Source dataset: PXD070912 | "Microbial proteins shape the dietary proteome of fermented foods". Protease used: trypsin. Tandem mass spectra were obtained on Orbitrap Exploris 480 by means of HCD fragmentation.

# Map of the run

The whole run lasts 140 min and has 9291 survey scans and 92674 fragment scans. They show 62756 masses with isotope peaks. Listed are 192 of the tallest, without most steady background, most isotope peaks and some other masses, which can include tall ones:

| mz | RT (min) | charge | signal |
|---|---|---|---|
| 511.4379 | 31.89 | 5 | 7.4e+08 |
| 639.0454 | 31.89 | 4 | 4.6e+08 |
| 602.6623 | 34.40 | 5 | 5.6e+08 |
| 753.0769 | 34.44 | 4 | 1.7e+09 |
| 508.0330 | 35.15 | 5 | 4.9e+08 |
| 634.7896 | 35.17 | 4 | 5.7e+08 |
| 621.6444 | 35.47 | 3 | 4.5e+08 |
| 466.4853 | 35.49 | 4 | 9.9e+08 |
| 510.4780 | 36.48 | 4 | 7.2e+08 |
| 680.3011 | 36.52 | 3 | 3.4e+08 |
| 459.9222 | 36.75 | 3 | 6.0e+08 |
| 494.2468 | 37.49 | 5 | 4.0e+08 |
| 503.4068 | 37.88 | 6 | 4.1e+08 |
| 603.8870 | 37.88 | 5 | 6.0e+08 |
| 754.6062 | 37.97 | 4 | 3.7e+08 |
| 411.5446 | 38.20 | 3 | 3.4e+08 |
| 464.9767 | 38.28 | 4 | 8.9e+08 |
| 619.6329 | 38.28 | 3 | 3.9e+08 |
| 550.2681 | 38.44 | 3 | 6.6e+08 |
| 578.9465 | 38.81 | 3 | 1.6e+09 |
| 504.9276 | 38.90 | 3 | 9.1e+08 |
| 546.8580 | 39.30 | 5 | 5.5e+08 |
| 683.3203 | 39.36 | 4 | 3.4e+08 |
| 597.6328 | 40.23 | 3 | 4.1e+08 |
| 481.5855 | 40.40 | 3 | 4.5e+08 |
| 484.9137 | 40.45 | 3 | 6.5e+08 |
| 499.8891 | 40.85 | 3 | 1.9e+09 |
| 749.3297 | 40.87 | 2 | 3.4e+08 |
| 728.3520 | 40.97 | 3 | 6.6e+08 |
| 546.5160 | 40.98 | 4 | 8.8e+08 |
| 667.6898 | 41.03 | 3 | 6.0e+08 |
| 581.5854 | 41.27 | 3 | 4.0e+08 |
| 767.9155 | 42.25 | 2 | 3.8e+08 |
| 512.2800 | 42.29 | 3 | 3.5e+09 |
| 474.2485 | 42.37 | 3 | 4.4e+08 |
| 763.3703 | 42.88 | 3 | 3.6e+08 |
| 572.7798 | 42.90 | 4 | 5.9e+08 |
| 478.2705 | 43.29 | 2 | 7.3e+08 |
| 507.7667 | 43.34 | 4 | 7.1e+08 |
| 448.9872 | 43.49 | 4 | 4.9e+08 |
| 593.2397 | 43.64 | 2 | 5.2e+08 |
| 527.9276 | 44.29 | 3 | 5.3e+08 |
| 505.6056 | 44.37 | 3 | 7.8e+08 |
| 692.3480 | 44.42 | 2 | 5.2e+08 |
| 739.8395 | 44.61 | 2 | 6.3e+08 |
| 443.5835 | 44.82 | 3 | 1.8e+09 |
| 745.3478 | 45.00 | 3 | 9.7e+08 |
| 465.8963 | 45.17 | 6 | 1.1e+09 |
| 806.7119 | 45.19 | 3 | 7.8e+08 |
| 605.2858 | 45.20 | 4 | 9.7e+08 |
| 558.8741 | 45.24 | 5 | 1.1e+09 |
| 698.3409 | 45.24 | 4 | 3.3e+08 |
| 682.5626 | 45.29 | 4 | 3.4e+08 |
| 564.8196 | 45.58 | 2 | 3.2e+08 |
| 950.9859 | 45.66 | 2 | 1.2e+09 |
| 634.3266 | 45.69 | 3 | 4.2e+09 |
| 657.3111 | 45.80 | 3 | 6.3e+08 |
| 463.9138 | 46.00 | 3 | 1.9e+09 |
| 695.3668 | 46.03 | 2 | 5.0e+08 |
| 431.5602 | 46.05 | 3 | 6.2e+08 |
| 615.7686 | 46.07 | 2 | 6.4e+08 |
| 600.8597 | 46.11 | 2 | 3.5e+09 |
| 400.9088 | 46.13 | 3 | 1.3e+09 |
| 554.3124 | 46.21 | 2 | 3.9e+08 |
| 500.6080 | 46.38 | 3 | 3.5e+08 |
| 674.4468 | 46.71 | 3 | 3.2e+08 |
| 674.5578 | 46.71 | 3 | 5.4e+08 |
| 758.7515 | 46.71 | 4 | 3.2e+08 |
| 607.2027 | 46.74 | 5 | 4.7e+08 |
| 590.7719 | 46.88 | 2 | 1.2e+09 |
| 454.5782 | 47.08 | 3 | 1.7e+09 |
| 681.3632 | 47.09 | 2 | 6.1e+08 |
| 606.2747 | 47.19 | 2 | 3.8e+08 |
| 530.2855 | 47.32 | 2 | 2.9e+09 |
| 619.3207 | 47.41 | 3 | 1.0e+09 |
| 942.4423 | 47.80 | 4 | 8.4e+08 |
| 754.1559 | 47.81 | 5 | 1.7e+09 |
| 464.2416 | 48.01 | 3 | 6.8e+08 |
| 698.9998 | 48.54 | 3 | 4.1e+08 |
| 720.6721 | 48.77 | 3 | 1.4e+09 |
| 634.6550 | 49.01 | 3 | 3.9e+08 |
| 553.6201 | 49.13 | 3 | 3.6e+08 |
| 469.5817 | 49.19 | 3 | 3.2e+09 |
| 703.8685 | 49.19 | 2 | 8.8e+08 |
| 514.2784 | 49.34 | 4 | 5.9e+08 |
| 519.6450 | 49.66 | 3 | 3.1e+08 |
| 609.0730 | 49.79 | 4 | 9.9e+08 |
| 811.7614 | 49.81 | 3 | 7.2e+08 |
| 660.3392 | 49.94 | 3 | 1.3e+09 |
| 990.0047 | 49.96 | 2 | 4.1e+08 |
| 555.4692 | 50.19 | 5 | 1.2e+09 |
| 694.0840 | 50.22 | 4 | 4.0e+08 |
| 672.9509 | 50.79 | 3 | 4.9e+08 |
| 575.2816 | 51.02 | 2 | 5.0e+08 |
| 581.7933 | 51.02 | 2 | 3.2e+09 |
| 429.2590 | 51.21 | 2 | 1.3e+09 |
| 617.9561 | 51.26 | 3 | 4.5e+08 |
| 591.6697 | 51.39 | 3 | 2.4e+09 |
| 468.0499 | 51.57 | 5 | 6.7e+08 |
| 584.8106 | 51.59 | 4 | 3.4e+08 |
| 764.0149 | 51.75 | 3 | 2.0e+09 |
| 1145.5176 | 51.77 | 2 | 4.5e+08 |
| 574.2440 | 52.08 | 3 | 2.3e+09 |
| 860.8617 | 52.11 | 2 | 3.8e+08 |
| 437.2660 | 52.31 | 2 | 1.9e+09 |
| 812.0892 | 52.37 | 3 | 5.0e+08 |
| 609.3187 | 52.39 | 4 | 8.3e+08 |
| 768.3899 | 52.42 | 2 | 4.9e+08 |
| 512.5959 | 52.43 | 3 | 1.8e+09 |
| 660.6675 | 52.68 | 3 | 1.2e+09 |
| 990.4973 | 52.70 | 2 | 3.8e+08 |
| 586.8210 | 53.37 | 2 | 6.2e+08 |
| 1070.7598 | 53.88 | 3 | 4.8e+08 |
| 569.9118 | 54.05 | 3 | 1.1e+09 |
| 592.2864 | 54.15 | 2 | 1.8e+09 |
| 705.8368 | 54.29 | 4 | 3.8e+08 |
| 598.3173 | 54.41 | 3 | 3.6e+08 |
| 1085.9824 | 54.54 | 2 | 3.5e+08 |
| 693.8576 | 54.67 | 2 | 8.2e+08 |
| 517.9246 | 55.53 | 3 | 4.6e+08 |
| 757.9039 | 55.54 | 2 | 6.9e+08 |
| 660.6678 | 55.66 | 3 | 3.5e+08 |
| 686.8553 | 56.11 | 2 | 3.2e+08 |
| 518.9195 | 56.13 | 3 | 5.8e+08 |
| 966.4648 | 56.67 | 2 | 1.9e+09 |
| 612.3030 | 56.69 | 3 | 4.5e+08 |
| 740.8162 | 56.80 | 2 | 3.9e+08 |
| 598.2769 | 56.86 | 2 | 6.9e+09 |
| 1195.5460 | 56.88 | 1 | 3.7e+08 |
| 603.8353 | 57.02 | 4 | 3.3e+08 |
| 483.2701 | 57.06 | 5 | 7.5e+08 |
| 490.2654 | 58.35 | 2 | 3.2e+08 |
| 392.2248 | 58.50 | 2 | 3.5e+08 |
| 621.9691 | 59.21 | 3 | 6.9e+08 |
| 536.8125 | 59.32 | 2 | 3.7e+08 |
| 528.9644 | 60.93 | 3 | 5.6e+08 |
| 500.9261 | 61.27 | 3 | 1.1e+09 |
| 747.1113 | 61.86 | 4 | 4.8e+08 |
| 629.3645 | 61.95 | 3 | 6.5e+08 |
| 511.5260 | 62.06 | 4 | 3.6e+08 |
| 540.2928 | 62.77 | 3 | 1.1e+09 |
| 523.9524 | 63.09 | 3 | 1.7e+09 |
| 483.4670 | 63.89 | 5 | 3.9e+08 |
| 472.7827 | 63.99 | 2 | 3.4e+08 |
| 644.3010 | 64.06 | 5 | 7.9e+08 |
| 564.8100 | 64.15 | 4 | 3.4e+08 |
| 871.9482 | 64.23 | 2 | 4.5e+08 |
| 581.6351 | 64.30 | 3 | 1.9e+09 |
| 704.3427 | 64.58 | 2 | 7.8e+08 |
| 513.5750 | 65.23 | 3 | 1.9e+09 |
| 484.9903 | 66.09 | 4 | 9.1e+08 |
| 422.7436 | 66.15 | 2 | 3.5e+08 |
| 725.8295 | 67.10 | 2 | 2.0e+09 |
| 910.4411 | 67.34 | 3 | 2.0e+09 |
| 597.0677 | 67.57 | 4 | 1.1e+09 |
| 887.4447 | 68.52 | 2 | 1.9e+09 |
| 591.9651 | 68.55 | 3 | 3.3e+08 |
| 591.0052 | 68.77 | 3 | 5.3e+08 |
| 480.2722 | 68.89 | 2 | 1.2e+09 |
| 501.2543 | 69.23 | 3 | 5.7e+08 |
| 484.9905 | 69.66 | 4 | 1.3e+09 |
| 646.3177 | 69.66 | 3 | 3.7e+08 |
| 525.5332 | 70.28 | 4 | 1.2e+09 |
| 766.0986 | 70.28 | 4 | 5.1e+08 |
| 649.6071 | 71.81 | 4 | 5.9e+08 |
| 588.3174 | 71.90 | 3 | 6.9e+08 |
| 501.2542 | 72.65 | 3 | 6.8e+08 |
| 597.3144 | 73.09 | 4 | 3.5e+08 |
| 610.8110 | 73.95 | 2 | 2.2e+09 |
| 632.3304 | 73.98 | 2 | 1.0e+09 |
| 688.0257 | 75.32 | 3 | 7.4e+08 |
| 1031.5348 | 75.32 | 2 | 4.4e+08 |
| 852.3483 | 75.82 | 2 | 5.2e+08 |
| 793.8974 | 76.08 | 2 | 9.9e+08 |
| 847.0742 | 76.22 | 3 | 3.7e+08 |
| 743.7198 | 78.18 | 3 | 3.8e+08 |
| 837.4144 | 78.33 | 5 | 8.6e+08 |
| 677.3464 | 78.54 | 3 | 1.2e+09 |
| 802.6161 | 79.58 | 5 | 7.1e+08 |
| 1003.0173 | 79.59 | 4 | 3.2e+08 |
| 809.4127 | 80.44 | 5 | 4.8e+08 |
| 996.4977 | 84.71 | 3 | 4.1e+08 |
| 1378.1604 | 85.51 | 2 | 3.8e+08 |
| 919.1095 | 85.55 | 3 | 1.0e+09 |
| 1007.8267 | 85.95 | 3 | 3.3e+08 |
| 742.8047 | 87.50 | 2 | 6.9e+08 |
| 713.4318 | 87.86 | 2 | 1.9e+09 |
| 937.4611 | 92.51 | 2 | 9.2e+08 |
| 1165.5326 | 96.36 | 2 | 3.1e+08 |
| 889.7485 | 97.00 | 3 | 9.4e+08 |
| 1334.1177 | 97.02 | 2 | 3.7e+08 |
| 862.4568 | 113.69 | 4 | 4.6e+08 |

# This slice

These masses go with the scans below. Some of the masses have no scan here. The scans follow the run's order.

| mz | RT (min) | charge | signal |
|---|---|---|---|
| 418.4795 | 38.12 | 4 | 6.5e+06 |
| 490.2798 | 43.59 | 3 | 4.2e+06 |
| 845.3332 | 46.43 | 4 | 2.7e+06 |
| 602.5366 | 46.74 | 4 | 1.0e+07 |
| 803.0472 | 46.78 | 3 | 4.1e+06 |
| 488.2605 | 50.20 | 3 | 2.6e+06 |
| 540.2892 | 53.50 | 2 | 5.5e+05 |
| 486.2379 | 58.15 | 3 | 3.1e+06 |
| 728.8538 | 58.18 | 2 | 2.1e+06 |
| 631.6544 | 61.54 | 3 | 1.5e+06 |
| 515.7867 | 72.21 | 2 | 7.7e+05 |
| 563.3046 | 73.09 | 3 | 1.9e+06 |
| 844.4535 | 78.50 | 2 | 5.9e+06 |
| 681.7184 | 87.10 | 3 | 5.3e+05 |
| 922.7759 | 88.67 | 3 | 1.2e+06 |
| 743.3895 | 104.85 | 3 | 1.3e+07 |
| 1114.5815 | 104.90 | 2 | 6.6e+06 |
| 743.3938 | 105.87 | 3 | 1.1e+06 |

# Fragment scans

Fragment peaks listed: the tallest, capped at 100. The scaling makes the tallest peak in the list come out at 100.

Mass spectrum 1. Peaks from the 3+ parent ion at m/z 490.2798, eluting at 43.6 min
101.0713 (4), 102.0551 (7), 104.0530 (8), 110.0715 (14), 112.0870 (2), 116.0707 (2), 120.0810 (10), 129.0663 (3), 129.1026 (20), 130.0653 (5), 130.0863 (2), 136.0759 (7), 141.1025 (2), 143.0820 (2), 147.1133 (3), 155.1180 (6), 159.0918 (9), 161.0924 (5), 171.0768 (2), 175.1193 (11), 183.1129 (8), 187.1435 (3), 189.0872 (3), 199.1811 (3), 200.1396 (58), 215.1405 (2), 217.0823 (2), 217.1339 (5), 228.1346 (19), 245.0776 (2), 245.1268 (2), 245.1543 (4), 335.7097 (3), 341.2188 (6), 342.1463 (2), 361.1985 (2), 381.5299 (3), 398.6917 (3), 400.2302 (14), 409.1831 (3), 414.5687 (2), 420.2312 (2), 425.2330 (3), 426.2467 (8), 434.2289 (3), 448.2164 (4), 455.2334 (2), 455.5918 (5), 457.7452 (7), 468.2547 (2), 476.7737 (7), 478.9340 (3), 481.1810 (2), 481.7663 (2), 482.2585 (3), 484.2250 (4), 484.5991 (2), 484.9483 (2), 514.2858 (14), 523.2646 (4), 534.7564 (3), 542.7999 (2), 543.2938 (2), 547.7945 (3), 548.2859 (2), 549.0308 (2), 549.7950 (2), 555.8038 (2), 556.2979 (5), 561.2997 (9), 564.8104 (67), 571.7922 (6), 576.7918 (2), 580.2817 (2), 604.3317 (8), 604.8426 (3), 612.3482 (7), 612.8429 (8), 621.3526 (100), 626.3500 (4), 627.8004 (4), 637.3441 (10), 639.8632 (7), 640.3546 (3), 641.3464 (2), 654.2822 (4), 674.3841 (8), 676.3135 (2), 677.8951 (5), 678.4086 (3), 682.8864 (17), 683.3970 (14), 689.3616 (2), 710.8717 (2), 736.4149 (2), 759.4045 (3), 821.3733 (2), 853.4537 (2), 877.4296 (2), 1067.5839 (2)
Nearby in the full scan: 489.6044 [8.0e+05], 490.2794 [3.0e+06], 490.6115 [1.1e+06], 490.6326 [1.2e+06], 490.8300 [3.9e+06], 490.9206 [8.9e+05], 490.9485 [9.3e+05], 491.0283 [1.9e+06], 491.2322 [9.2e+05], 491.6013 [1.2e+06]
Ions assigned: 175.1193 y1 | 335.7097 y5++ | 400.2302 y6++ | 457.7452 y7++ | 514.2858 y8++ | 564.8104 y9++ | 621.3526 y10++ | 414.5687 y10+++ | 677.8951 y11++ | 228.1346 b2 | 341.2188 b3 | 555.8038 y9-H2O++ | 556.2979 y9-NH3++ | 612.3482 y10-H2O++ | 612.8429 y10-NH3++ | 561.2997 b10-NH3++ | 200.1396 a2 | 484.5991 parent-NH3+++ | 187.1435 internal-LT-CO | 215.1405 internal-LT | 217.0823 internal-DE-CO | 245.0776 internal-DE | 102.0551 imm. E | 112.0870 imm. R-NH3
Shortlist:
  NLLTLDEKNPRR, probability 0.99

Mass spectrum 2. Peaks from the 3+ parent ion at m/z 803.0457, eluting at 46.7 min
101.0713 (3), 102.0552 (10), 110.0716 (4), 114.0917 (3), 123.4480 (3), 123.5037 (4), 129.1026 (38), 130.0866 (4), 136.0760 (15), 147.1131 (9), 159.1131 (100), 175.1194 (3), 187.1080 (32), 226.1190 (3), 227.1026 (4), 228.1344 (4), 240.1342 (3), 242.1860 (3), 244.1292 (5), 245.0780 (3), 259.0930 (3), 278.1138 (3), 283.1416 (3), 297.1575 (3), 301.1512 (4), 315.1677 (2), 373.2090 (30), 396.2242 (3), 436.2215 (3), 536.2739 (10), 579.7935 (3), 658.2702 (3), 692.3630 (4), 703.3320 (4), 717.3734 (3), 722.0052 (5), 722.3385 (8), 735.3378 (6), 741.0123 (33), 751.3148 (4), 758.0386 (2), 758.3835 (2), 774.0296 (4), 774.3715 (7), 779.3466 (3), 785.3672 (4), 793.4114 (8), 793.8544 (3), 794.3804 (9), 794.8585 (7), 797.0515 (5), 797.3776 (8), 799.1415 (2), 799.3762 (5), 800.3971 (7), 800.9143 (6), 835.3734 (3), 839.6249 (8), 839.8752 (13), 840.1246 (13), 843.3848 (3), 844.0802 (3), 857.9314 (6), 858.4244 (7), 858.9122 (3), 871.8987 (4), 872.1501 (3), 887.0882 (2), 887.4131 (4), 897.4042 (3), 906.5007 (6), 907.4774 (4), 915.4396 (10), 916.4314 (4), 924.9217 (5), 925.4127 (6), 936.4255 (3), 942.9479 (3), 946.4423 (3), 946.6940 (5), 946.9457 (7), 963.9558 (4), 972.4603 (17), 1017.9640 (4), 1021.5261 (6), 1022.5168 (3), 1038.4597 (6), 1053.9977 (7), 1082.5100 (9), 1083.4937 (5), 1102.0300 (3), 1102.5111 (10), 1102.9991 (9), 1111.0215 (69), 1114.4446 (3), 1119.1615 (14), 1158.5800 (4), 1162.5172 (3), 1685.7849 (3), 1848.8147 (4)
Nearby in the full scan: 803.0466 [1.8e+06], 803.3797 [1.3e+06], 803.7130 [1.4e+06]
Ions assigned: 147.1131 y1 | 373.2090 y3 | 536.2739 y4 | 692.3630 y6 | 793.4114 y7 | 906.5007 y8 | 1021.5261 y9 | 1158.5800 y10 | 579.7935 y10++ | 857.9314 y15++ | 915.4396 y16++ | 972.4603 y17++ | 1053.9977 y18++ | 1082.5100 y19++ | 722.0052 y19+++ | 1111.0215 y20++ | 741.0123 y20+++ | 774.0296 y21+++ | 187.1080 b2 | 244.1292 b3 | 301.1512 b4 | 751.3148 b14++ | 936.4255 b18++ | 1017.9640 b19++ | 129.1026 y1-H2O | 130.0866 y1-NH3 | 963.9558 y17-NH3++ | 1102.5111 y20-NH3++ | 226.1190 b3-H2O | 283.1416 b4-H2O | 159.1131 a2 | 797.0515 parent-H2O+++ | 797.3776 parent-NH3+++ | 227.1026 internal-PE | 278.1138 internal-YN | 101.0713 imm. Q | 102.0552 imm. E | 110.0716 imm. H | 136.0760 imm. Y | 722.3385 y19+++ isotope
Shortlist:
  SVGGYNDDANKQHDITGVYPEK, probability 0.99

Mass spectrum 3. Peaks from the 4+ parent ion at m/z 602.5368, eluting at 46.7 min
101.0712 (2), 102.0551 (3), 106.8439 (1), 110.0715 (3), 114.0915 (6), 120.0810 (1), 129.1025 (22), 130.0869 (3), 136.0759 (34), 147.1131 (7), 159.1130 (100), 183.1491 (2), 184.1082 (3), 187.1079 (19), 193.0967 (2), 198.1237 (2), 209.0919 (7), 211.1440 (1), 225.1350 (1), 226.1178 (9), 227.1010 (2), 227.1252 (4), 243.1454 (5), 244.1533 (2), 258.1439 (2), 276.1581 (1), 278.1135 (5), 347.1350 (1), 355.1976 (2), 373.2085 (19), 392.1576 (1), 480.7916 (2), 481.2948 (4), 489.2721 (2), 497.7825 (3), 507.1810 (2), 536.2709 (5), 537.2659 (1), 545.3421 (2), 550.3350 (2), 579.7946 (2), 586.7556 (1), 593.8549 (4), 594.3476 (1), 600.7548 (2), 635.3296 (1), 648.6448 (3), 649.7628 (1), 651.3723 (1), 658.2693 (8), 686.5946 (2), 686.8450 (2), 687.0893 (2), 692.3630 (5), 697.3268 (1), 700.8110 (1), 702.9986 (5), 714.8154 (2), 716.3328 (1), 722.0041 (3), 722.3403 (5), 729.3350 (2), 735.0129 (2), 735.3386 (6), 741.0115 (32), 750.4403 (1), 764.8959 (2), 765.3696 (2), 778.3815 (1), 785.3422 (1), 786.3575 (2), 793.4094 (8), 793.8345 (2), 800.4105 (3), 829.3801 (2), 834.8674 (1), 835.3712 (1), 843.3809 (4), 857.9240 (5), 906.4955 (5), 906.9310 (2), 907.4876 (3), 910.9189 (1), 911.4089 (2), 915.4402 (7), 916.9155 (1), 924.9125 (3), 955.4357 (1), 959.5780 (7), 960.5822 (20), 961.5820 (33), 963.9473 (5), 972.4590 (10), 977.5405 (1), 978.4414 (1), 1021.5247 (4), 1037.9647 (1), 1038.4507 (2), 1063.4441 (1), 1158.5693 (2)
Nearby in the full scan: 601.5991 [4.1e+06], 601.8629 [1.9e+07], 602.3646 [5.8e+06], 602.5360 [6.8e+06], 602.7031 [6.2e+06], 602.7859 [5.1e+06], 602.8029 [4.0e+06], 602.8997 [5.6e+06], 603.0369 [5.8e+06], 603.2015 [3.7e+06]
Same neutral mass as scan 2, at another charge and at about the same time. Shared peaks include that scan's y8, y9, y10++, y15++, y16++, y17++, y19+++ and y20+++.
Ions assigned: 147.1131 y1 | 276.1581 y2 | 373.2085 y3 | 536.2709 y4 | 692.3630 y6 | 793.4094 y7 | 906.4955 y8 | 1021.5247 y9 | 579.7946 y10++ | 764.8959 y13++ | 800.4105 y14++ | 857.9240 y15++ | 915.4402 y16++ | 972.4590 y17++ | 648.6448 y17+++ | 702.9986 y18+++ | 722.0041 y19+++ | 741.0115 y20+++ | 187.1079 b2 | 129.1025 y1-H2O | 130.0869 y1-NH3 | 258.1439 y2-H2O | 355.1976 y3-H2O | 906.9310 y16-NH3++ | 963.9473 y17-NH3++ | 226.1178 b3-H2O | 159.1130 a2 | 209.0919 internal-PE-H2O | 227.1010 internal-PE | 243.1454 internal-NK | 278.1135 internal-YN | 392.1576 internal-GGYN | 101.0712 imm. Q | 102.0551 imm. E | 110.0715 imm. H | 136.0759 imm. Y | 722.3403 y19+++ isotope
Shortlist:
  SVGGYNDDANKQHDITGVYPEK, probability 0.99

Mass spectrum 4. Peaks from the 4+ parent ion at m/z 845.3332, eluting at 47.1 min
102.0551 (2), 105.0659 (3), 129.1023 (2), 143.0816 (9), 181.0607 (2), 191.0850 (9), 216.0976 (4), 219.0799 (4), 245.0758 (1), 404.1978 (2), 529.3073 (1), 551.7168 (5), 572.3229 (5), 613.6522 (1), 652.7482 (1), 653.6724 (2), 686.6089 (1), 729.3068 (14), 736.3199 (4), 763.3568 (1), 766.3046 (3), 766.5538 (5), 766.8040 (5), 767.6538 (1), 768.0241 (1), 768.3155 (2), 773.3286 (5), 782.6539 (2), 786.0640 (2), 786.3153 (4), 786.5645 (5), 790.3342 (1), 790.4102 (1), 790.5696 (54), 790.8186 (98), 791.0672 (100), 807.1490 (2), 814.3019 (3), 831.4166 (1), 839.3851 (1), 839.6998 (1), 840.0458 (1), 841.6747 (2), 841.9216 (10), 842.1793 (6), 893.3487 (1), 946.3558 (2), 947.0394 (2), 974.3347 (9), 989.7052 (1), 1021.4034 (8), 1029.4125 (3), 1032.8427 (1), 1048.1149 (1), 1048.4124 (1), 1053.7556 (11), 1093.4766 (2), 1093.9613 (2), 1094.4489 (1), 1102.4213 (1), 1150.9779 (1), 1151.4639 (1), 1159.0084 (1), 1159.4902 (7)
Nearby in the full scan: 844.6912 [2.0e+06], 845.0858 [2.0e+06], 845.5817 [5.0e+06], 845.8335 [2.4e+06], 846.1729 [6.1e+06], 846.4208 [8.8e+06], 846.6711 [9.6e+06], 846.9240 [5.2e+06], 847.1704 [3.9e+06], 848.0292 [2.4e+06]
Ions assigned: none
Shortlist: no confident match

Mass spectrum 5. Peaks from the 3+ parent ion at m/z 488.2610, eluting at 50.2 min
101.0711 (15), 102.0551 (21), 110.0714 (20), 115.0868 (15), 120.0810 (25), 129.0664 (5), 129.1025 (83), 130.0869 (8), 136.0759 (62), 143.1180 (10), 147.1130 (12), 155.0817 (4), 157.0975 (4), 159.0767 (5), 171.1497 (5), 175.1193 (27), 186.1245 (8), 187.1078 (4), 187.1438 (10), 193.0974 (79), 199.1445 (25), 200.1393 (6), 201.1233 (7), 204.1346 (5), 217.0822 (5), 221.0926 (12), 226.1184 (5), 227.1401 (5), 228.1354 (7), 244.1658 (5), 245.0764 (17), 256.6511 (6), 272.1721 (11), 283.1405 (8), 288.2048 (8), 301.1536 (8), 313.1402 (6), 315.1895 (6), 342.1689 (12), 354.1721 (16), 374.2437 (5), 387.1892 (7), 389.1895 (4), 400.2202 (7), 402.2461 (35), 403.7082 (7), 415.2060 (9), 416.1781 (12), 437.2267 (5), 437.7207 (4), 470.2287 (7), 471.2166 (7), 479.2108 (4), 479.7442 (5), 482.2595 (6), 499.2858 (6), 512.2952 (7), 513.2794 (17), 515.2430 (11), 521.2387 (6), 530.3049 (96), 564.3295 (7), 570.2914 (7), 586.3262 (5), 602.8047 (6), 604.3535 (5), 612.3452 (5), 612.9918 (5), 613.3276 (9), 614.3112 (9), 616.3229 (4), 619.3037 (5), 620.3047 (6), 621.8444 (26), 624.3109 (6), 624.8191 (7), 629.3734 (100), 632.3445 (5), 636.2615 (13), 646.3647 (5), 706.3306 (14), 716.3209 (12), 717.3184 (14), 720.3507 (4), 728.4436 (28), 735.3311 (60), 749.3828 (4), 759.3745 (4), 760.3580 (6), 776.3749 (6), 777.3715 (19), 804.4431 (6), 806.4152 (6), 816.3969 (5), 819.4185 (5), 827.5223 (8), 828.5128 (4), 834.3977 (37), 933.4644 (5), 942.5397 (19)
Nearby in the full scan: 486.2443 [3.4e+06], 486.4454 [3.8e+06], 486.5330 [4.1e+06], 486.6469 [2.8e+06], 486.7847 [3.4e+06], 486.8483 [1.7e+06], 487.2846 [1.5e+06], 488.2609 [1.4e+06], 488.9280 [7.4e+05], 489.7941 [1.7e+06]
Ions assigned: 175.1193 y1 | 288.2048 y2 | 402.2461 y3 | 530.3049 y4 | 629.3734 y5 | 315.1895 y5++ | 728.4436 y6 | 942.5397 y8 | 564.3295 y10++ | 621.8444 y11++ | 221.0926 b2 | 521.2387 b5 | 636.2615 b6 | 735.3311 b7 | 834.3977 b8 | 933.4644 b9 | 512.2952 y4-H2O | 513.2794 y4-NH3 | 612.3452 y5-NH3 | 613.3276 y11-NH3++ | 717.3184 b7-H2O | 816.3969 b8-H2O | 193.0974 a2 | 482.2595 parent-H2O+++ | 171.1497 internal-VV-CO | 186.1245 internal-GK | 199.1445 internal-VV | 200.1393 internal-VQ-CO | 228.1354 internal-VQ | 301.1536 internal-DGK | 400.2202 internal-GKDV | 416.1781 internal-DGKD | 101.0711 imm. Q | 136.0759 imm. Y
Shortlist:
  GYDGKDVVVQNLR, probability 0.99

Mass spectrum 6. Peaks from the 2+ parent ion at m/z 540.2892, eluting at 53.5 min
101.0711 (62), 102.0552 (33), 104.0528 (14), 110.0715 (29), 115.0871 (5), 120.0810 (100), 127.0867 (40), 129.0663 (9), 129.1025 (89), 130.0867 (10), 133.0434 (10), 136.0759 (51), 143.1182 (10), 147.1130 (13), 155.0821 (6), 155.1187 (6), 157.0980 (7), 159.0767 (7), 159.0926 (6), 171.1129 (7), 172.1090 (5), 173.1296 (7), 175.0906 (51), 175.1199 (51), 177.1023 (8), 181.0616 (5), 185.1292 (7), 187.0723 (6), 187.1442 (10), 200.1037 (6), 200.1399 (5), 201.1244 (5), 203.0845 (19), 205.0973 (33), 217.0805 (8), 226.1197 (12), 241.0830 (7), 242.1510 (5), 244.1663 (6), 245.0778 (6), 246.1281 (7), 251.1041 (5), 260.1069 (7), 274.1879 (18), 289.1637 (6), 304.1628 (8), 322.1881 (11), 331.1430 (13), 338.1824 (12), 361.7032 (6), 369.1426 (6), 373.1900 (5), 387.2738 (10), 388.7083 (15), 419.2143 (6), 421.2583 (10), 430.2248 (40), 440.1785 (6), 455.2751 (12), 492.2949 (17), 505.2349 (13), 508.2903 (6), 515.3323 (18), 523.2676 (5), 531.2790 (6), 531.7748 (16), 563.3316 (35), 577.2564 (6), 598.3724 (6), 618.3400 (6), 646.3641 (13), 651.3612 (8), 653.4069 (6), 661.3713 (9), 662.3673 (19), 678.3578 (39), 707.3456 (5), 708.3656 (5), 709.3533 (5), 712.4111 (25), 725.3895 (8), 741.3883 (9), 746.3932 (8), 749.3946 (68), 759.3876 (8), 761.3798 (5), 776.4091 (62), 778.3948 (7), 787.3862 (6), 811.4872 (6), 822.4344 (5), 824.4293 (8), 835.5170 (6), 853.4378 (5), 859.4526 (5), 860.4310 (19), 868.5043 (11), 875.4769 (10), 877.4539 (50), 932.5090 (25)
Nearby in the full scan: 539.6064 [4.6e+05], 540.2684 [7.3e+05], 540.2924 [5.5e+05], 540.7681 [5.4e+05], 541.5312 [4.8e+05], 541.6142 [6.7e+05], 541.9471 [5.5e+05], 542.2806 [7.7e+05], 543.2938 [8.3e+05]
Ions assigned: 175.1199 y1 | 274.1879 y2 | 387.2738 y3 | 515.3323 y4 | 662.3673 y5 | 776.4091 y6 | 388.7083 y6++ | 875.4769 y7 | 932.5090 y8 | 205.0973 b2 | 304.1628 b3 | 598.3724 y5-CH4SO | 712.4111 y6-CH4SO | 759.3876 y6-NH3 | 868.5043 y8-CH4SO | 177.1023 a2 | 508.2903 parent-CH4SO++ | 531.2790 parent-H2O++ | 531.7748 parent-NH3++ | 101.0711 imm. Q | 104.0528 imm. M | 120.0810 imm. F
Shortlist:
  FGVNM[Oxidation]QIVR, probability 0.99

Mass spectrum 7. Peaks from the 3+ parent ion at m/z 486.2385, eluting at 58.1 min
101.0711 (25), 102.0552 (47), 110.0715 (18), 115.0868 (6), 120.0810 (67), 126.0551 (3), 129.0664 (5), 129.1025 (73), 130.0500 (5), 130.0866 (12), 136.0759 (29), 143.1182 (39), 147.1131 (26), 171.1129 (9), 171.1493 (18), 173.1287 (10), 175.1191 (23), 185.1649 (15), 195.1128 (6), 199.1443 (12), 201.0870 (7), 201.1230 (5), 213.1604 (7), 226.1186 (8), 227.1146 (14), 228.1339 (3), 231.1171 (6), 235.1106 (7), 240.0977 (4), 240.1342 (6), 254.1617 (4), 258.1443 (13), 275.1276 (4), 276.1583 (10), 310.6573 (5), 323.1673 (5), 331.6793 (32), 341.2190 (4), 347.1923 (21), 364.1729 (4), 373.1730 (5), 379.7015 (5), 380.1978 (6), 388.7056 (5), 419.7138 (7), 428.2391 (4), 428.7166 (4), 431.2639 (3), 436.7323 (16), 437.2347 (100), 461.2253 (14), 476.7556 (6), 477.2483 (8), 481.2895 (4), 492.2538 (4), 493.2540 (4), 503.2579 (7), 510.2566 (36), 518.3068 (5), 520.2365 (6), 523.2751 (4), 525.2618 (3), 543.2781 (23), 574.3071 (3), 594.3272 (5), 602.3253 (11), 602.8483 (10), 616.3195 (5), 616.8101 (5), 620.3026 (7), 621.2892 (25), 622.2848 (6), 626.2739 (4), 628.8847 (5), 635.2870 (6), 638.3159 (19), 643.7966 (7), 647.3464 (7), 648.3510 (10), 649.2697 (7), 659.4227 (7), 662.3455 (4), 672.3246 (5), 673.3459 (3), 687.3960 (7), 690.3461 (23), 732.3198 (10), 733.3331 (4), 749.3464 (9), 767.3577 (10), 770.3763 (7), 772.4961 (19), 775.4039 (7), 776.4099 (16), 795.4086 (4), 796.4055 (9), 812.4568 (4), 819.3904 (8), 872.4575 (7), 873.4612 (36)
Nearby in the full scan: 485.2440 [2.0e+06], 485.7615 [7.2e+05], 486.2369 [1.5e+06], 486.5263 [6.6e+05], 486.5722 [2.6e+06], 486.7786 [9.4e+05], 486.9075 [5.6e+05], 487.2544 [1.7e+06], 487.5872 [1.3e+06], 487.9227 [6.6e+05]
Ions assigned: 147.1131 y1 | 276.1583 y2 | 347.1923 y3 | 510.2566 y4 | 638.3159 y5 | 767.3577 y6 | 643.7966 y10++ | 171.1129 b2 | 543.2781 b5 | 690.3461 b6 | 819.3904 b7 | 129.1025 y1-H2O | 130.0866 y1-NH3 | 258.1443 y2-H2O | 620.3026 y5-H2O | 621.2892 y5-NH3 | 310.6573 y5-H2O++ | 749.3464 y6-H2O | 635.2870 y10-NH3++ | 143.1182 a2 | 373.1730 internal-KED | 101.0711 imm. Q | 102.0552 imm. E | 120.0810 imm. F | 136.0759 imm. Y
Shortlist:
  GLKEDFEQYAEK, probability 0.99

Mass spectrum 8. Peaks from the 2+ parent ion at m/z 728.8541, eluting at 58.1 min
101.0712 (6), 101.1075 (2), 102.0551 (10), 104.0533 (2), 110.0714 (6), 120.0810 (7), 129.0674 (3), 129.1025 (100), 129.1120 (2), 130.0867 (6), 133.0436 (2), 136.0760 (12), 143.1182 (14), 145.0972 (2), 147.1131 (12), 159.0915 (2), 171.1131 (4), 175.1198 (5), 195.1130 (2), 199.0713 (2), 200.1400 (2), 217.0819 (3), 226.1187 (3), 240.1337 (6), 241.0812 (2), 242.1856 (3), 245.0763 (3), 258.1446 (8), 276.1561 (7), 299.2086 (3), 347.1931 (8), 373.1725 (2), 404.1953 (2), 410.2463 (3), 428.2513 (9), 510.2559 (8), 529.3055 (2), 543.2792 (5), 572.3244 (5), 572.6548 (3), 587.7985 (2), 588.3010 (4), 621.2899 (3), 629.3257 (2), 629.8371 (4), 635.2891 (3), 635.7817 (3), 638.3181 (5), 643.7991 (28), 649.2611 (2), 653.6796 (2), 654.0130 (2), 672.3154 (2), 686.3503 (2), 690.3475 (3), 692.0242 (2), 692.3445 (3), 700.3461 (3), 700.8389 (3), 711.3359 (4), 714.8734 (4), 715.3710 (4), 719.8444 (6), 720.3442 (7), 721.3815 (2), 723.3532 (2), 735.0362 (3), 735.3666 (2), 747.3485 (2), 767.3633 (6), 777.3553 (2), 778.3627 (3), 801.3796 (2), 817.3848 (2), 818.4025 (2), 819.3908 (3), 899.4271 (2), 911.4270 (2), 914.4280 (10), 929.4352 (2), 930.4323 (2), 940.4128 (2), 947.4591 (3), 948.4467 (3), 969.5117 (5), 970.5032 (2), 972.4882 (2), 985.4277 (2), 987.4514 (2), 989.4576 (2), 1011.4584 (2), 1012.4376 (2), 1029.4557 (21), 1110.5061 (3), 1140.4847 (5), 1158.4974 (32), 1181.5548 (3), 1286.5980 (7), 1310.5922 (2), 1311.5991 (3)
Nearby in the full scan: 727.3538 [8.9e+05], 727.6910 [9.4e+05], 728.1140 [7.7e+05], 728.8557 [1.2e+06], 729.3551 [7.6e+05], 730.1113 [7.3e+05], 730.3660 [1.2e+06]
The same neutral mass as scan 7, at another charge and at about the same time. Shared peaks include that scan's b7, y1, y2, y3, y4, y5, y6 and y10++.
Ions assigned: 147.1131 y1 | 276.1561 y2 | 347.1931 y3 | 510.2559 y4 | 638.3181 y5 | 767.3633 y6 | 914.4280 y7 | 1029.4557 y8 | 1158.4974 y9 | 1286.5980 y10 | 643.7991 y10++ | 700.3461 y11++ | 171.1131 b2 | 299.2086 b3 | 428.2513 b4 | 543.2792 b5 | 690.3475 b6 | 819.3908 b7 | 1110.5061 b9 | 1181.5548 b10 | 1310.5922 b11 | 129.1025 y1-H2O | 130.0867 y1-NH3 | 258.1446 y2-H2O | 621.2899 y5-NH3 | 1012.4376 y8-NH3 | 1140.4847 y9-H2O | 635.2891 y10-NH3++ | 801.3796 b7-H2O | 929.4352 b8-H2O | 143.1182 a2 | 719.8444 parent-H2O++ | 720.3442 parent-NH3++ | 217.0819 internal-ED-CO | 242.1856 internal-LK | 245.0763 internal-ED | 373.1725 internal-KED | 101.0712 imm. Q | 101.1075 imm. K | 102.0551 imm. E | 120.0810 imm. F | 136.0760 imm. Y | 1311.5991 b11 isotope
Shortlist:
  GLKEDFEQYAEK, probability 0.99

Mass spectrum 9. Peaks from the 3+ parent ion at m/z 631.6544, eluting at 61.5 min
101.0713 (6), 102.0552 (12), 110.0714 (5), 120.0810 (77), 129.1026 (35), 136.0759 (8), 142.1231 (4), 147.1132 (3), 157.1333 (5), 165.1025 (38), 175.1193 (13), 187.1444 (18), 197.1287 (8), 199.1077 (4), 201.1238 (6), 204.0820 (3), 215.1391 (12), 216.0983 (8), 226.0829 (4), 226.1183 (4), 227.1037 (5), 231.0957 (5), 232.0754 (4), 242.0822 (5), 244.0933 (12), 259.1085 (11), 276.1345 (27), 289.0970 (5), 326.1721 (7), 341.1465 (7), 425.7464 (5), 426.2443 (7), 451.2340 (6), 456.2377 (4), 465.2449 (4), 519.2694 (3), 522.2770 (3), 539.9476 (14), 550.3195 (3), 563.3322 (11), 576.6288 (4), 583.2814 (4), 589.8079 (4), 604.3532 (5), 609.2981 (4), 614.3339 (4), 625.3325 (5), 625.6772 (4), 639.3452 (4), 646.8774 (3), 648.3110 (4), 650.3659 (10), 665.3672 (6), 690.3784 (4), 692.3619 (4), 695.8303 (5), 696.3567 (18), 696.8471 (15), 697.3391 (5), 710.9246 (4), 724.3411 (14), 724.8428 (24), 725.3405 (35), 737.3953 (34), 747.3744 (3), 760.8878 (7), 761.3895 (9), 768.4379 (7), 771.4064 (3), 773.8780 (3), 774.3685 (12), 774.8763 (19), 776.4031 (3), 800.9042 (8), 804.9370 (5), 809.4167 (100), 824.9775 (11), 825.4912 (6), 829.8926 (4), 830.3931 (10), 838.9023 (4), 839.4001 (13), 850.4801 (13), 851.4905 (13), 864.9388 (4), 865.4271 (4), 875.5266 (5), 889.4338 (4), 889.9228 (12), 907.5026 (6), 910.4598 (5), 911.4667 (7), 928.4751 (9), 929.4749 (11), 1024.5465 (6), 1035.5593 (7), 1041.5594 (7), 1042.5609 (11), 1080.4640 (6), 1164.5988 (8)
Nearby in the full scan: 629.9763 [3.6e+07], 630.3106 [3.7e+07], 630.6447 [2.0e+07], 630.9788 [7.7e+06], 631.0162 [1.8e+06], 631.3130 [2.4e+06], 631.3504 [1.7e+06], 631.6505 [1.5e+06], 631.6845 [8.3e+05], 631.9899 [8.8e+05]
Ions assigned: 175.1193 y1 | 451.2340 y3 | 226.1183 y3++ | 665.3672 y5 | 907.5026 y7 | 1035.5593 y8 | 1164.5988 y9 | 639.3452 y10++ | 760.8878 y12++ | 809.4167 y13++ | 539.9476 y13+++ | 276.1345 b2 | 800.9042 y13-NH3++ | 864.9388 y14-NH3++ | 259.1085 b2-NH3 | 341.1465 internal-PEN | 101.0713 imm. Q | 102.0552 imm. E | 120.0810 imm. F | 761.3895 y12++ isotope
Shortlist:
  FQPENLEQNKTIFER, probability 0.99

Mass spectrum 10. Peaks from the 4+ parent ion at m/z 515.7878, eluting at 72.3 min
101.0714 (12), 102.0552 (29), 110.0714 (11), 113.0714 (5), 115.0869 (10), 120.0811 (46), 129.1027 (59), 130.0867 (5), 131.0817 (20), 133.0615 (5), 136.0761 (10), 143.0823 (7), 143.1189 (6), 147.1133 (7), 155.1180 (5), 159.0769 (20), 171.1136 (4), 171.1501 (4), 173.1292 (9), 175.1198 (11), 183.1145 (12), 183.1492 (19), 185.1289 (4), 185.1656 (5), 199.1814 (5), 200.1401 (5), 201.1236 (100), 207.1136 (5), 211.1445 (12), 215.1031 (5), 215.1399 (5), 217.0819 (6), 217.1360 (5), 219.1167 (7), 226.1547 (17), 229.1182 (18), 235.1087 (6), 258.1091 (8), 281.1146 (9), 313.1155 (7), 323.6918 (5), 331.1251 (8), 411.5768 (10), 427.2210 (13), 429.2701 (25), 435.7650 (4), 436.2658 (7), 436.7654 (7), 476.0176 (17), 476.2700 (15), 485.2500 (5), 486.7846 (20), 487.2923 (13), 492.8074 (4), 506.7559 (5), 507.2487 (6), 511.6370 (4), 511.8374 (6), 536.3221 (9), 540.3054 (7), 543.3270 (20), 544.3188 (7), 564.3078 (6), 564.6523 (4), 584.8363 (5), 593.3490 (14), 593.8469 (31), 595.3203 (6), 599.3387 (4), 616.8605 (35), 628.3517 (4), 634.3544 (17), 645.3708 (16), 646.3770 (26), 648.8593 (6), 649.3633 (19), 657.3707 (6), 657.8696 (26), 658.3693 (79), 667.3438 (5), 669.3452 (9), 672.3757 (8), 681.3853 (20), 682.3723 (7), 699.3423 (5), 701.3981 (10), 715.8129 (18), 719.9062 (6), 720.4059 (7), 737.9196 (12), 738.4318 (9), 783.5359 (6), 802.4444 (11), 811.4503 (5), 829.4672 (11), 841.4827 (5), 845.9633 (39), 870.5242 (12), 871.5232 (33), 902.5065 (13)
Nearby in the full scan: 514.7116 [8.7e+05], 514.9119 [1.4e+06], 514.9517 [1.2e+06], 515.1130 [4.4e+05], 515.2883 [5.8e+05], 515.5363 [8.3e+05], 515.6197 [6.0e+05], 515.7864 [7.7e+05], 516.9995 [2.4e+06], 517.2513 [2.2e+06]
Ions assigned: 175.1198 y1 | 429.2701 y7++ | 486.7846 y8++ | 543.3270 y9++ | 616.8605 y10++ | 411.5768 y10+++ | 681.3853 y11++ | 737.9196 y12++ | 802.4444 y13++ | 845.9633 y14++ | 564.3078 y14+++ | 902.5065 y15++ | 634.3544 y16+++ | 476.0176 y16++++ | 159.0769 b2 | 595.3203 b16+++ | 672.3757 y11-H2O++ | 131.0817 a2 | 427.2210 internal-PLSE | 540.3054 internal-PLSEI | 669.3452 internal-PLSEIE | 102.0552 imm. E | 120.0811 imm. F | 476.2700 y16++++ isotope
Shortlist:
  ASPLSEIEFLDSRKPITR isolated at M+1, probability 0.99

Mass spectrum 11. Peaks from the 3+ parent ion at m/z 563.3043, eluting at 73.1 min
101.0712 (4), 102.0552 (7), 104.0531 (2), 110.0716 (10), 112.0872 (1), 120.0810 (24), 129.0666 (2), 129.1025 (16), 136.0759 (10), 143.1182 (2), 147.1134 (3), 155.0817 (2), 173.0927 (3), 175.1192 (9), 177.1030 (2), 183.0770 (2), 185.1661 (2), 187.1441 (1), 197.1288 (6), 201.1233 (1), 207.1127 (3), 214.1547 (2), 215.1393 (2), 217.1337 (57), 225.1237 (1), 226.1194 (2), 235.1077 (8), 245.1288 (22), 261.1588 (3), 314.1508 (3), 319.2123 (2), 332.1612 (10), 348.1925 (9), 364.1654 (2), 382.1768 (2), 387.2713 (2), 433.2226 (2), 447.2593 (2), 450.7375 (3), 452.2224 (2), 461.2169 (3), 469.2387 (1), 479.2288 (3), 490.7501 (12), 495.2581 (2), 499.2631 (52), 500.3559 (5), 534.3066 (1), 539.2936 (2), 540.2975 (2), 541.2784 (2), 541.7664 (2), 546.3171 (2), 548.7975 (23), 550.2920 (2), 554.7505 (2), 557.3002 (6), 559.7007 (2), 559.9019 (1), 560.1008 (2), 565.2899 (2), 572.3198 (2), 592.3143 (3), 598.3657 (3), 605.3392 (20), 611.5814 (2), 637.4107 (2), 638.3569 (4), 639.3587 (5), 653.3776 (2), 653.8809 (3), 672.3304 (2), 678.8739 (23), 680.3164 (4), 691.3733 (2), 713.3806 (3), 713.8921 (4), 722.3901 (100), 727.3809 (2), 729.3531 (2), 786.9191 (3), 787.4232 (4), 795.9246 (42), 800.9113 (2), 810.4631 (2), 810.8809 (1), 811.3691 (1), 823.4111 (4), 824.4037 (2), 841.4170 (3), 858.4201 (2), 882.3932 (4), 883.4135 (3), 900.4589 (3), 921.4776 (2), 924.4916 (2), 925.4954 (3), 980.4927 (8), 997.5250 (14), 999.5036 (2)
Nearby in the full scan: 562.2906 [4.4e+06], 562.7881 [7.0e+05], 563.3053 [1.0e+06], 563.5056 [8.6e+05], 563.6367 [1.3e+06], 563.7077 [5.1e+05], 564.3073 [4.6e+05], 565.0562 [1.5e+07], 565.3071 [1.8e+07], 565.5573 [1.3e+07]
Ions assigned: 175.1192 y1 | 546.3171 y4 | 900.4589 y7 | 450.7375 y7++ | 997.5250 y8 | 499.2631 y8++ | 548.7975 y9++ | 605.3392 y10++ | 678.8739 y11++ | 722.3901 y12++ | 795.9246 y13++ | 245.1288 b2 | 332.1612 b3 | 479.2288 b4 | 592.3143 b5 | 980.4927 y8-NH3 | 490.7501 y8-NH3++ | 713.3806 y12-H2O++ | 786.9191 y13-H2O++ | 314.1508 b3-H2O | 461.2169 b4-H2O | 217.1337 a2 | 557.3002 parent-H2O+++ | 197.1288 internal-VP | 207.1127 internal-FS-CO | 226.1194 internal-PQ | 235.1077 internal-FS | 261.1588 internal-FL | 348.1925 internal-SFL | 364.1654 internal-FSF-H2O | 382.1768 internal-FSF | 447.2593 internal-SFLV | 495.2581 internal-FSFL | 101.0712 imm. Q | 102.0552 imm. E | 112.0872 imm. R-NH3 | 120.0810 imm. F | 787.4232 y13-H2O++ isotope
Shortlist:
  PFSFLVPPQESQRR, probability 0.99

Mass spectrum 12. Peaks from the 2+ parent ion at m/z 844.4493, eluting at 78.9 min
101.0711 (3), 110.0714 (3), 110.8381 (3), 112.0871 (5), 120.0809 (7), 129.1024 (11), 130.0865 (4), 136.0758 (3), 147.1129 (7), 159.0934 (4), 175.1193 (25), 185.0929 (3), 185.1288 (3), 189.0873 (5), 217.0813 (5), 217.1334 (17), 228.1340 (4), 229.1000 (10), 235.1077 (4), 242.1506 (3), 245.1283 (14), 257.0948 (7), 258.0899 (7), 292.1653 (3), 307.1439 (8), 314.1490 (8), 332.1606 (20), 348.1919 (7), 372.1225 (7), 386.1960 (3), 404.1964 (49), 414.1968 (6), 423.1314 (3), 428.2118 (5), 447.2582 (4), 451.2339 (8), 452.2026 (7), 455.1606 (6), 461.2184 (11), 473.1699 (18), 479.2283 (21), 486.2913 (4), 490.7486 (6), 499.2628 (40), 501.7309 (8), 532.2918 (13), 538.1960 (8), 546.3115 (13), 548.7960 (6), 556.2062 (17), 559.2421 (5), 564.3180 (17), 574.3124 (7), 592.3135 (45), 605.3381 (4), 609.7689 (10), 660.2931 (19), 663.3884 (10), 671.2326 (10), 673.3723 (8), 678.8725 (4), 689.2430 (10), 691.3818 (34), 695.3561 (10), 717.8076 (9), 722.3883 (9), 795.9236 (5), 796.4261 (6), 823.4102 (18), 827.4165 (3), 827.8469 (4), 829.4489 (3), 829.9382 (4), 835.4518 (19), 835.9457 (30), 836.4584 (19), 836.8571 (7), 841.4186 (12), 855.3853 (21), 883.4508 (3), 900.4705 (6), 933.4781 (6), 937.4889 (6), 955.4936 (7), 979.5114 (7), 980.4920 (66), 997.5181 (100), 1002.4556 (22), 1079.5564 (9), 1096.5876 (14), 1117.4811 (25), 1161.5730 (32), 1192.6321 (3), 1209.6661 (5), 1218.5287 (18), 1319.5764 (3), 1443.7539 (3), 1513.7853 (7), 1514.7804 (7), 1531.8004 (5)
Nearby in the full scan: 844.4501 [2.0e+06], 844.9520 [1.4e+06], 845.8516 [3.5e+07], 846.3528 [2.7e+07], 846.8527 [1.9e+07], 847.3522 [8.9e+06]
The same neutral mass as scan 11, in a different charge state, but 6 min later. Shared peaks include that scan's y7, y8, y8++, y9++, y10++, y11++, y12++ and y13++.
Ions assigned: 175.1193 y1 | 546.3115 y4 | 900.4705 y7 | 997.5181 y8 | 499.2628 y8++ | 1096.5876 y9 | 548.7960 y9++ | 1209.6661 y10 | 605.3381 y10++ | 678.8725 y11++ | 722.3883 y12++ | 795.9236 y13++ | 245.1283 b2 | 332.1606 b3 | 479.2283 b4 | 592.3135 b5 | 691.3818 b6 | 1513.7853 b13 | 979.5114 y8-H2O | 980.4920 y8-NH3 | 490.7486 y8-NH3++ | 1079.5564 y9-NH3 | 314.1490 b3-H2O | 461.2184 b4-H2O | 673.3723 b6-H2O | 217.1334 a2 | 451.2339 a4 | 564.3180 a5 | 663.3884 a6 | 835.4518 parent-H2O++ | 189.0873 internal-ES-CO | 217.0813 internal-ES | 235.1077 internal-FS | 348.1919 internal-SFL | 447.2582 internal-SFLV | 101.0711 imm. Q | 112.0871 imm. R-NH3 | 120.0809 imm. F | 796.4261 y13++ isotope | 1514.7804 b13 isotope
Shortlist:
  PFSFLVPPQESQRR, probability 0.99

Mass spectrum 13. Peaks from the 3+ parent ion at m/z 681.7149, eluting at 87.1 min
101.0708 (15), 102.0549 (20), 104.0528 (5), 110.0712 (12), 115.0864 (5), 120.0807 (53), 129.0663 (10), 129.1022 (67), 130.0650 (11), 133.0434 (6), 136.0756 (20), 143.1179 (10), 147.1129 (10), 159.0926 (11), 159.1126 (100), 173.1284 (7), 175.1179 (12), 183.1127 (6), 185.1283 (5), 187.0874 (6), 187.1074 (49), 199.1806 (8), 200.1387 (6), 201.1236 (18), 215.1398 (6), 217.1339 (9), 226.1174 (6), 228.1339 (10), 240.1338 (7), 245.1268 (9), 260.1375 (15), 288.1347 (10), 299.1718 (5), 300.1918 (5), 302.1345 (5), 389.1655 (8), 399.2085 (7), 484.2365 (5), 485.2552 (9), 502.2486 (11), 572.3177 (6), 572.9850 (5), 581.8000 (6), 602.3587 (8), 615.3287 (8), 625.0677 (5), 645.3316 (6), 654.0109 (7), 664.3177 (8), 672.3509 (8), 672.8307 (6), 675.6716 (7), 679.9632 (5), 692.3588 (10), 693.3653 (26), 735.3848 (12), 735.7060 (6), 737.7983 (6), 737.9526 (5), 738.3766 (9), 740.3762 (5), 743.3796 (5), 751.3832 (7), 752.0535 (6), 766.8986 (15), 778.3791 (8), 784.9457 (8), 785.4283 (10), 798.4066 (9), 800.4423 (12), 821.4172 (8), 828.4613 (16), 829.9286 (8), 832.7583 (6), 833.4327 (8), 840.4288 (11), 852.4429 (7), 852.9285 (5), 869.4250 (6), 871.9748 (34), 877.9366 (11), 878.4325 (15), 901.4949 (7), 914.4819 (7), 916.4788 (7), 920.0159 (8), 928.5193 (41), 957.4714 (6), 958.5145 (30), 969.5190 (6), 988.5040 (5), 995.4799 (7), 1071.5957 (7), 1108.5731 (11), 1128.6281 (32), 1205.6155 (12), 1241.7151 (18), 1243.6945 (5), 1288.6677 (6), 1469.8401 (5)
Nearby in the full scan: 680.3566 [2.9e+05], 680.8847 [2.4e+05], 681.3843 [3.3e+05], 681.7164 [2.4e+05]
Ions assigned: 147.1129 y1 | 800.4423 y7 | 901.4949 y8 | 958.5145 y9 | 1071.5957 y10 | 1128.6281 y11 | 1241.7151 y12 | 1469.8401 y14 | 784.9457 y15++ | 828.4613 y16++ | 871.9748 y17++ | 928.5193 y18++ | 187.1074 b2 | 300.1918 b3 | 129.1022 y1-H2O | 920.0159 y18-NH3++ | 159.1126 a2 | 228.1339 internal-GLG | 302.1345 internal-SVD | 389.1655 internal-SSVD | 102.0549 imm. E
Shortlist:
  SVLSSVDIIGLGTGPELEKK isolated at M+1, probability 0.99

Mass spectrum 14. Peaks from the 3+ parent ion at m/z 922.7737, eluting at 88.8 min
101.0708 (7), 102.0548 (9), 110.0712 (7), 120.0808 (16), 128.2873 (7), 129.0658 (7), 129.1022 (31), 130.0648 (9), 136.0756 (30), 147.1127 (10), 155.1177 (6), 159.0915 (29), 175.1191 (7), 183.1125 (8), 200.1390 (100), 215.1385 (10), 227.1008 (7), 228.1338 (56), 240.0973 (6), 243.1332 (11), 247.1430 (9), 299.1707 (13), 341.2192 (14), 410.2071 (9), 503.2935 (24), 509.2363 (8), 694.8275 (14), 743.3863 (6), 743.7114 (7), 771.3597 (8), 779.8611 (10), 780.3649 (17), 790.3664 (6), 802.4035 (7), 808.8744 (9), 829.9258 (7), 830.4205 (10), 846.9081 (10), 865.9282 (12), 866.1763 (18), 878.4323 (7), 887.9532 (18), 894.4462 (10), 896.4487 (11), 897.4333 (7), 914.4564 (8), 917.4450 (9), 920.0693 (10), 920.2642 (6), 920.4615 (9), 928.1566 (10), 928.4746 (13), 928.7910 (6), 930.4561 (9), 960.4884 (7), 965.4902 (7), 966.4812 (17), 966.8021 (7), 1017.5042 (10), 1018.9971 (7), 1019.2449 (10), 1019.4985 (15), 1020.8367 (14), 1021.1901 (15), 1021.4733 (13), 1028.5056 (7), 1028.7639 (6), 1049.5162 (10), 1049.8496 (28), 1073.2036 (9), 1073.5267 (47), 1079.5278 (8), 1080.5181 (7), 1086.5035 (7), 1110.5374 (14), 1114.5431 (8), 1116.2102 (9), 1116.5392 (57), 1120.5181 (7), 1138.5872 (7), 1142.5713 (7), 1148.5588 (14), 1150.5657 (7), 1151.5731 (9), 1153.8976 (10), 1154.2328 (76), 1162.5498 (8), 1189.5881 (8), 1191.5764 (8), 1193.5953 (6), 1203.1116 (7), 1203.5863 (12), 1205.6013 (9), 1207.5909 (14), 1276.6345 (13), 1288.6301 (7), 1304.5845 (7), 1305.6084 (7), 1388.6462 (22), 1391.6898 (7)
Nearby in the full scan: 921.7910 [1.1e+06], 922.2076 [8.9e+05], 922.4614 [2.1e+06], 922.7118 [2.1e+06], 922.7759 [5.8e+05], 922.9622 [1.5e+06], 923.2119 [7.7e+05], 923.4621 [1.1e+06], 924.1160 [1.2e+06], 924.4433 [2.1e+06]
Ions assigned: none
Shortlist: no peptide assigned

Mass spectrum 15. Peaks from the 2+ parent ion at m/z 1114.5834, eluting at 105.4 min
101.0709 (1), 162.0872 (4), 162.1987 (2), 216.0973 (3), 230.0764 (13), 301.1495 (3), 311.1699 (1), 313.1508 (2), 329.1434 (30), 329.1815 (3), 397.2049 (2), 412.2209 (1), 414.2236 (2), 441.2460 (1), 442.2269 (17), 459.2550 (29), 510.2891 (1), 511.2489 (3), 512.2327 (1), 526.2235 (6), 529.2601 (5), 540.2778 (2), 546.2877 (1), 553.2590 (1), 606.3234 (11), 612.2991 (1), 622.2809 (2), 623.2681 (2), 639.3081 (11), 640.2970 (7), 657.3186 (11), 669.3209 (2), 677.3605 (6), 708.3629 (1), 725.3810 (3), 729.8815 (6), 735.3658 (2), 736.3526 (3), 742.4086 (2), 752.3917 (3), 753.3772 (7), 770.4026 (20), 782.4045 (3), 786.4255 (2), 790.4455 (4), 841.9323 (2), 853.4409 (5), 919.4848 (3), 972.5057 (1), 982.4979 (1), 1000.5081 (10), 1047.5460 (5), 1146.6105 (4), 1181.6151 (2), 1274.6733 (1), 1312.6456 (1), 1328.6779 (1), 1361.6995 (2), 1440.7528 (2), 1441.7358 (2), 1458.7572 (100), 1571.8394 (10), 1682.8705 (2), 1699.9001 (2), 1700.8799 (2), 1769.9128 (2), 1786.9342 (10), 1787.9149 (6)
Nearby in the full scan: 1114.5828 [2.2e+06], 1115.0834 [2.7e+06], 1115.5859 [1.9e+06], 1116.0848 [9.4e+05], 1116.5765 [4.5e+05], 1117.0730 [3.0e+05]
Ions assigned: 459.2550 y5 | 606.3234 y6 | 677.3605 y7 | 790.4455 y8 | 919.4848 y9 | 1047.5460 y10 | 1146.6105 y11 | 1274.6733 y12 | 1361.6995 y13 | 1458.7572 y14 | 729.8815 y14++ | 1571.8394 y15 | 786.4255 y15++ | 1699.9001 y16 | 1786.9342 y17 | 230.0764 b2 | 329.1434 b3 | 442.2269 b4 | 529.2601 b5 | 657.3186 b6 | 770.4026 b7 | 1181.6151 b11 | 1769.9128 b16 | 441.2460 y5-H2O | 1440.7528 y14-H2O | 1441.7358 y14-NH3 | 1682.8705 y16-NH3 | 841.9323 y16-NH3++ | 511.2489 b5-H2O | 512.2327 b5-NH3 | 639.3081 b6-H2O | 640.2970 b6-NH3 | 752.3917 b7-H2O | 753.3772 b7-NH3 | 301.1495 a3 | 742.4086 a7 | 216.0973 internal-SQ | 311.1699 internal-ISQ-H2O | 313.1508 internal-PSQ | 329.1815 internal-ISQ | 412.2209 internal-PSQV | 540.2778 internal-PSQVQ | 669.3209 internal-PSQVQE | 101.0709 imm. Q
Shortlist:
  DNVISQIPSQVQELAFPGSAK, probability 0.99

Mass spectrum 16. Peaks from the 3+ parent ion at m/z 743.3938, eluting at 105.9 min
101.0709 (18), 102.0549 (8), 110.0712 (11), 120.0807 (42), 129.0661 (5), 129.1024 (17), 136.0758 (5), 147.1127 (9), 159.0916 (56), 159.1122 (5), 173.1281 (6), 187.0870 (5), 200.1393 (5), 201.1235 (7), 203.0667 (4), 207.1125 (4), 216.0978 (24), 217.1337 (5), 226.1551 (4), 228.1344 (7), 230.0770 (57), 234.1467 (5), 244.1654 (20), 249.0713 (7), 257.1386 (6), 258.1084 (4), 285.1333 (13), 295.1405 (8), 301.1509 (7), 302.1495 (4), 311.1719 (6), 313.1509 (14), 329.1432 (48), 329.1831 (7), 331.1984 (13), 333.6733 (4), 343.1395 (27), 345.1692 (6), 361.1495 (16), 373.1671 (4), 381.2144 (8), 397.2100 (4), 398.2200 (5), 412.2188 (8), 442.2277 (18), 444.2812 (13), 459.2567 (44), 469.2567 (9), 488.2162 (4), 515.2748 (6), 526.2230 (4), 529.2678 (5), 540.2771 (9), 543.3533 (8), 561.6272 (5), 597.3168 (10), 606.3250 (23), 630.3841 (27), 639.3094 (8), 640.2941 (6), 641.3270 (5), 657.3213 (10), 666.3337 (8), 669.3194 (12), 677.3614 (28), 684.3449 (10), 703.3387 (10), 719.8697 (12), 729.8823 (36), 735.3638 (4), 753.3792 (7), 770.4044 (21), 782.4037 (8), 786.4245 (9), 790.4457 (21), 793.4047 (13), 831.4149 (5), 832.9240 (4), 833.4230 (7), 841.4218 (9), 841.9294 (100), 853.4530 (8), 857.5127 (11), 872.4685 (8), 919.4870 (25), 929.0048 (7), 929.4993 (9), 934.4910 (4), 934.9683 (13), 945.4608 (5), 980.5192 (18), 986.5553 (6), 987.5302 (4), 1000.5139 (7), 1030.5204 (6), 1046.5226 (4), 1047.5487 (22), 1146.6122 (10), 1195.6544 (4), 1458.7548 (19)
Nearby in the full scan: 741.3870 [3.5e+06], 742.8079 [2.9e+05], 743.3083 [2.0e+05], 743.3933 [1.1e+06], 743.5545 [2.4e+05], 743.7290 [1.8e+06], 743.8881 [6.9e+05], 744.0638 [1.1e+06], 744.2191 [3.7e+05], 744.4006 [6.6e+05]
Same neutral mass as scan 15, at another charge and at about the same time. The peaks in common include that scan's y7, y8, y9, y10, y11, y14, y14++ and y15++.
Ions assigned: 147.1127 y1 | 459.2567 y5 | 606.3250 y6 | 677.3614 y7 | 790.4457 y8 | 919.4870 y9 | 1047.5487 y10 | 1146.6122 y11 | 1458.7548 y14 | 729.8823 y14++ | 786.4245 y15++ | 230.0770 b2 | 329.1432 b3 | 442.2277 b4 | 657.3213 b6 | 770.4044 b7 | 129.1024 y1-H2O | 200.1393 y2-H2O | 201.1235 y2-NH3 | 1030.5204 y10-NH3 | 515.2748 y10-H2O++ | 639.3094 b6-H2O | 640.2941 b6-NH3 | 753.3792 b7-NH3 | 301.1509 a3 | 216.0978 internal-SQ | 228.1344 internal-QV | 258.1084 internal-QE | 295.1405 internal-PSQ-H2O | 302.1495 internal-FPG | 311.1719 internal-ISQ-H2O | 313.1509 internal-PSQ | 329.1831 internal-ISQ | 412.2188 internal-PSQV | 540.2771 internal-PSQVQ | 669.3194 internal-PSQVQE | 101.0709 imm. Q | 102.0549 imm. E | 120.0807 imm. F
Shortlist:
  DNVISQIPSQVQELAFPGSAK, probability 0.99

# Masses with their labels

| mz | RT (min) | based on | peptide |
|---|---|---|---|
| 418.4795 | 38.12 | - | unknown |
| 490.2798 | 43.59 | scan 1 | NLLTLDEKNPRR |
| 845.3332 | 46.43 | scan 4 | unknown |
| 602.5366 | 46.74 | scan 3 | SVGGYNDDANKQHDITGVYPEK |
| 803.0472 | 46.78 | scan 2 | SVGGYNDDANKQHDITGVYPEK |
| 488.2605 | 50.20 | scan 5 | GYDGKDVVVQNLR |
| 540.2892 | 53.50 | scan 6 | FGVNM[Oxidation]QIVR |
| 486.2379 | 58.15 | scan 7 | GLKEDFEQYAEK |
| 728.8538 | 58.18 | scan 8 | GLKEDFEQYAEK |
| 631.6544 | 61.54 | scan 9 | FQPENLEQNKTIFER |
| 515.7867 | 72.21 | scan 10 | ASPLSEIEFLDSRKPITR isolated at M+1 |
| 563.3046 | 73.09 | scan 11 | PFSFLVPPQESQRR |
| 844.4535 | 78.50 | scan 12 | PFSFLVPPQESQRR |
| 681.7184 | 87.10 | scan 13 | SVLSSVDIIGLGTGPELEKK isolated at M+1 |
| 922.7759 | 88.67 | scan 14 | unknown |
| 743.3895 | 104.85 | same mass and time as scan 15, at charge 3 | DNVISQIPSQVQELAFPGSAK |
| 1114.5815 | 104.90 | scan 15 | DNVISQIPSQVQELAFPGSAK |
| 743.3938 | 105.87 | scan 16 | DNVISQIPSQVQELAFPGSAK |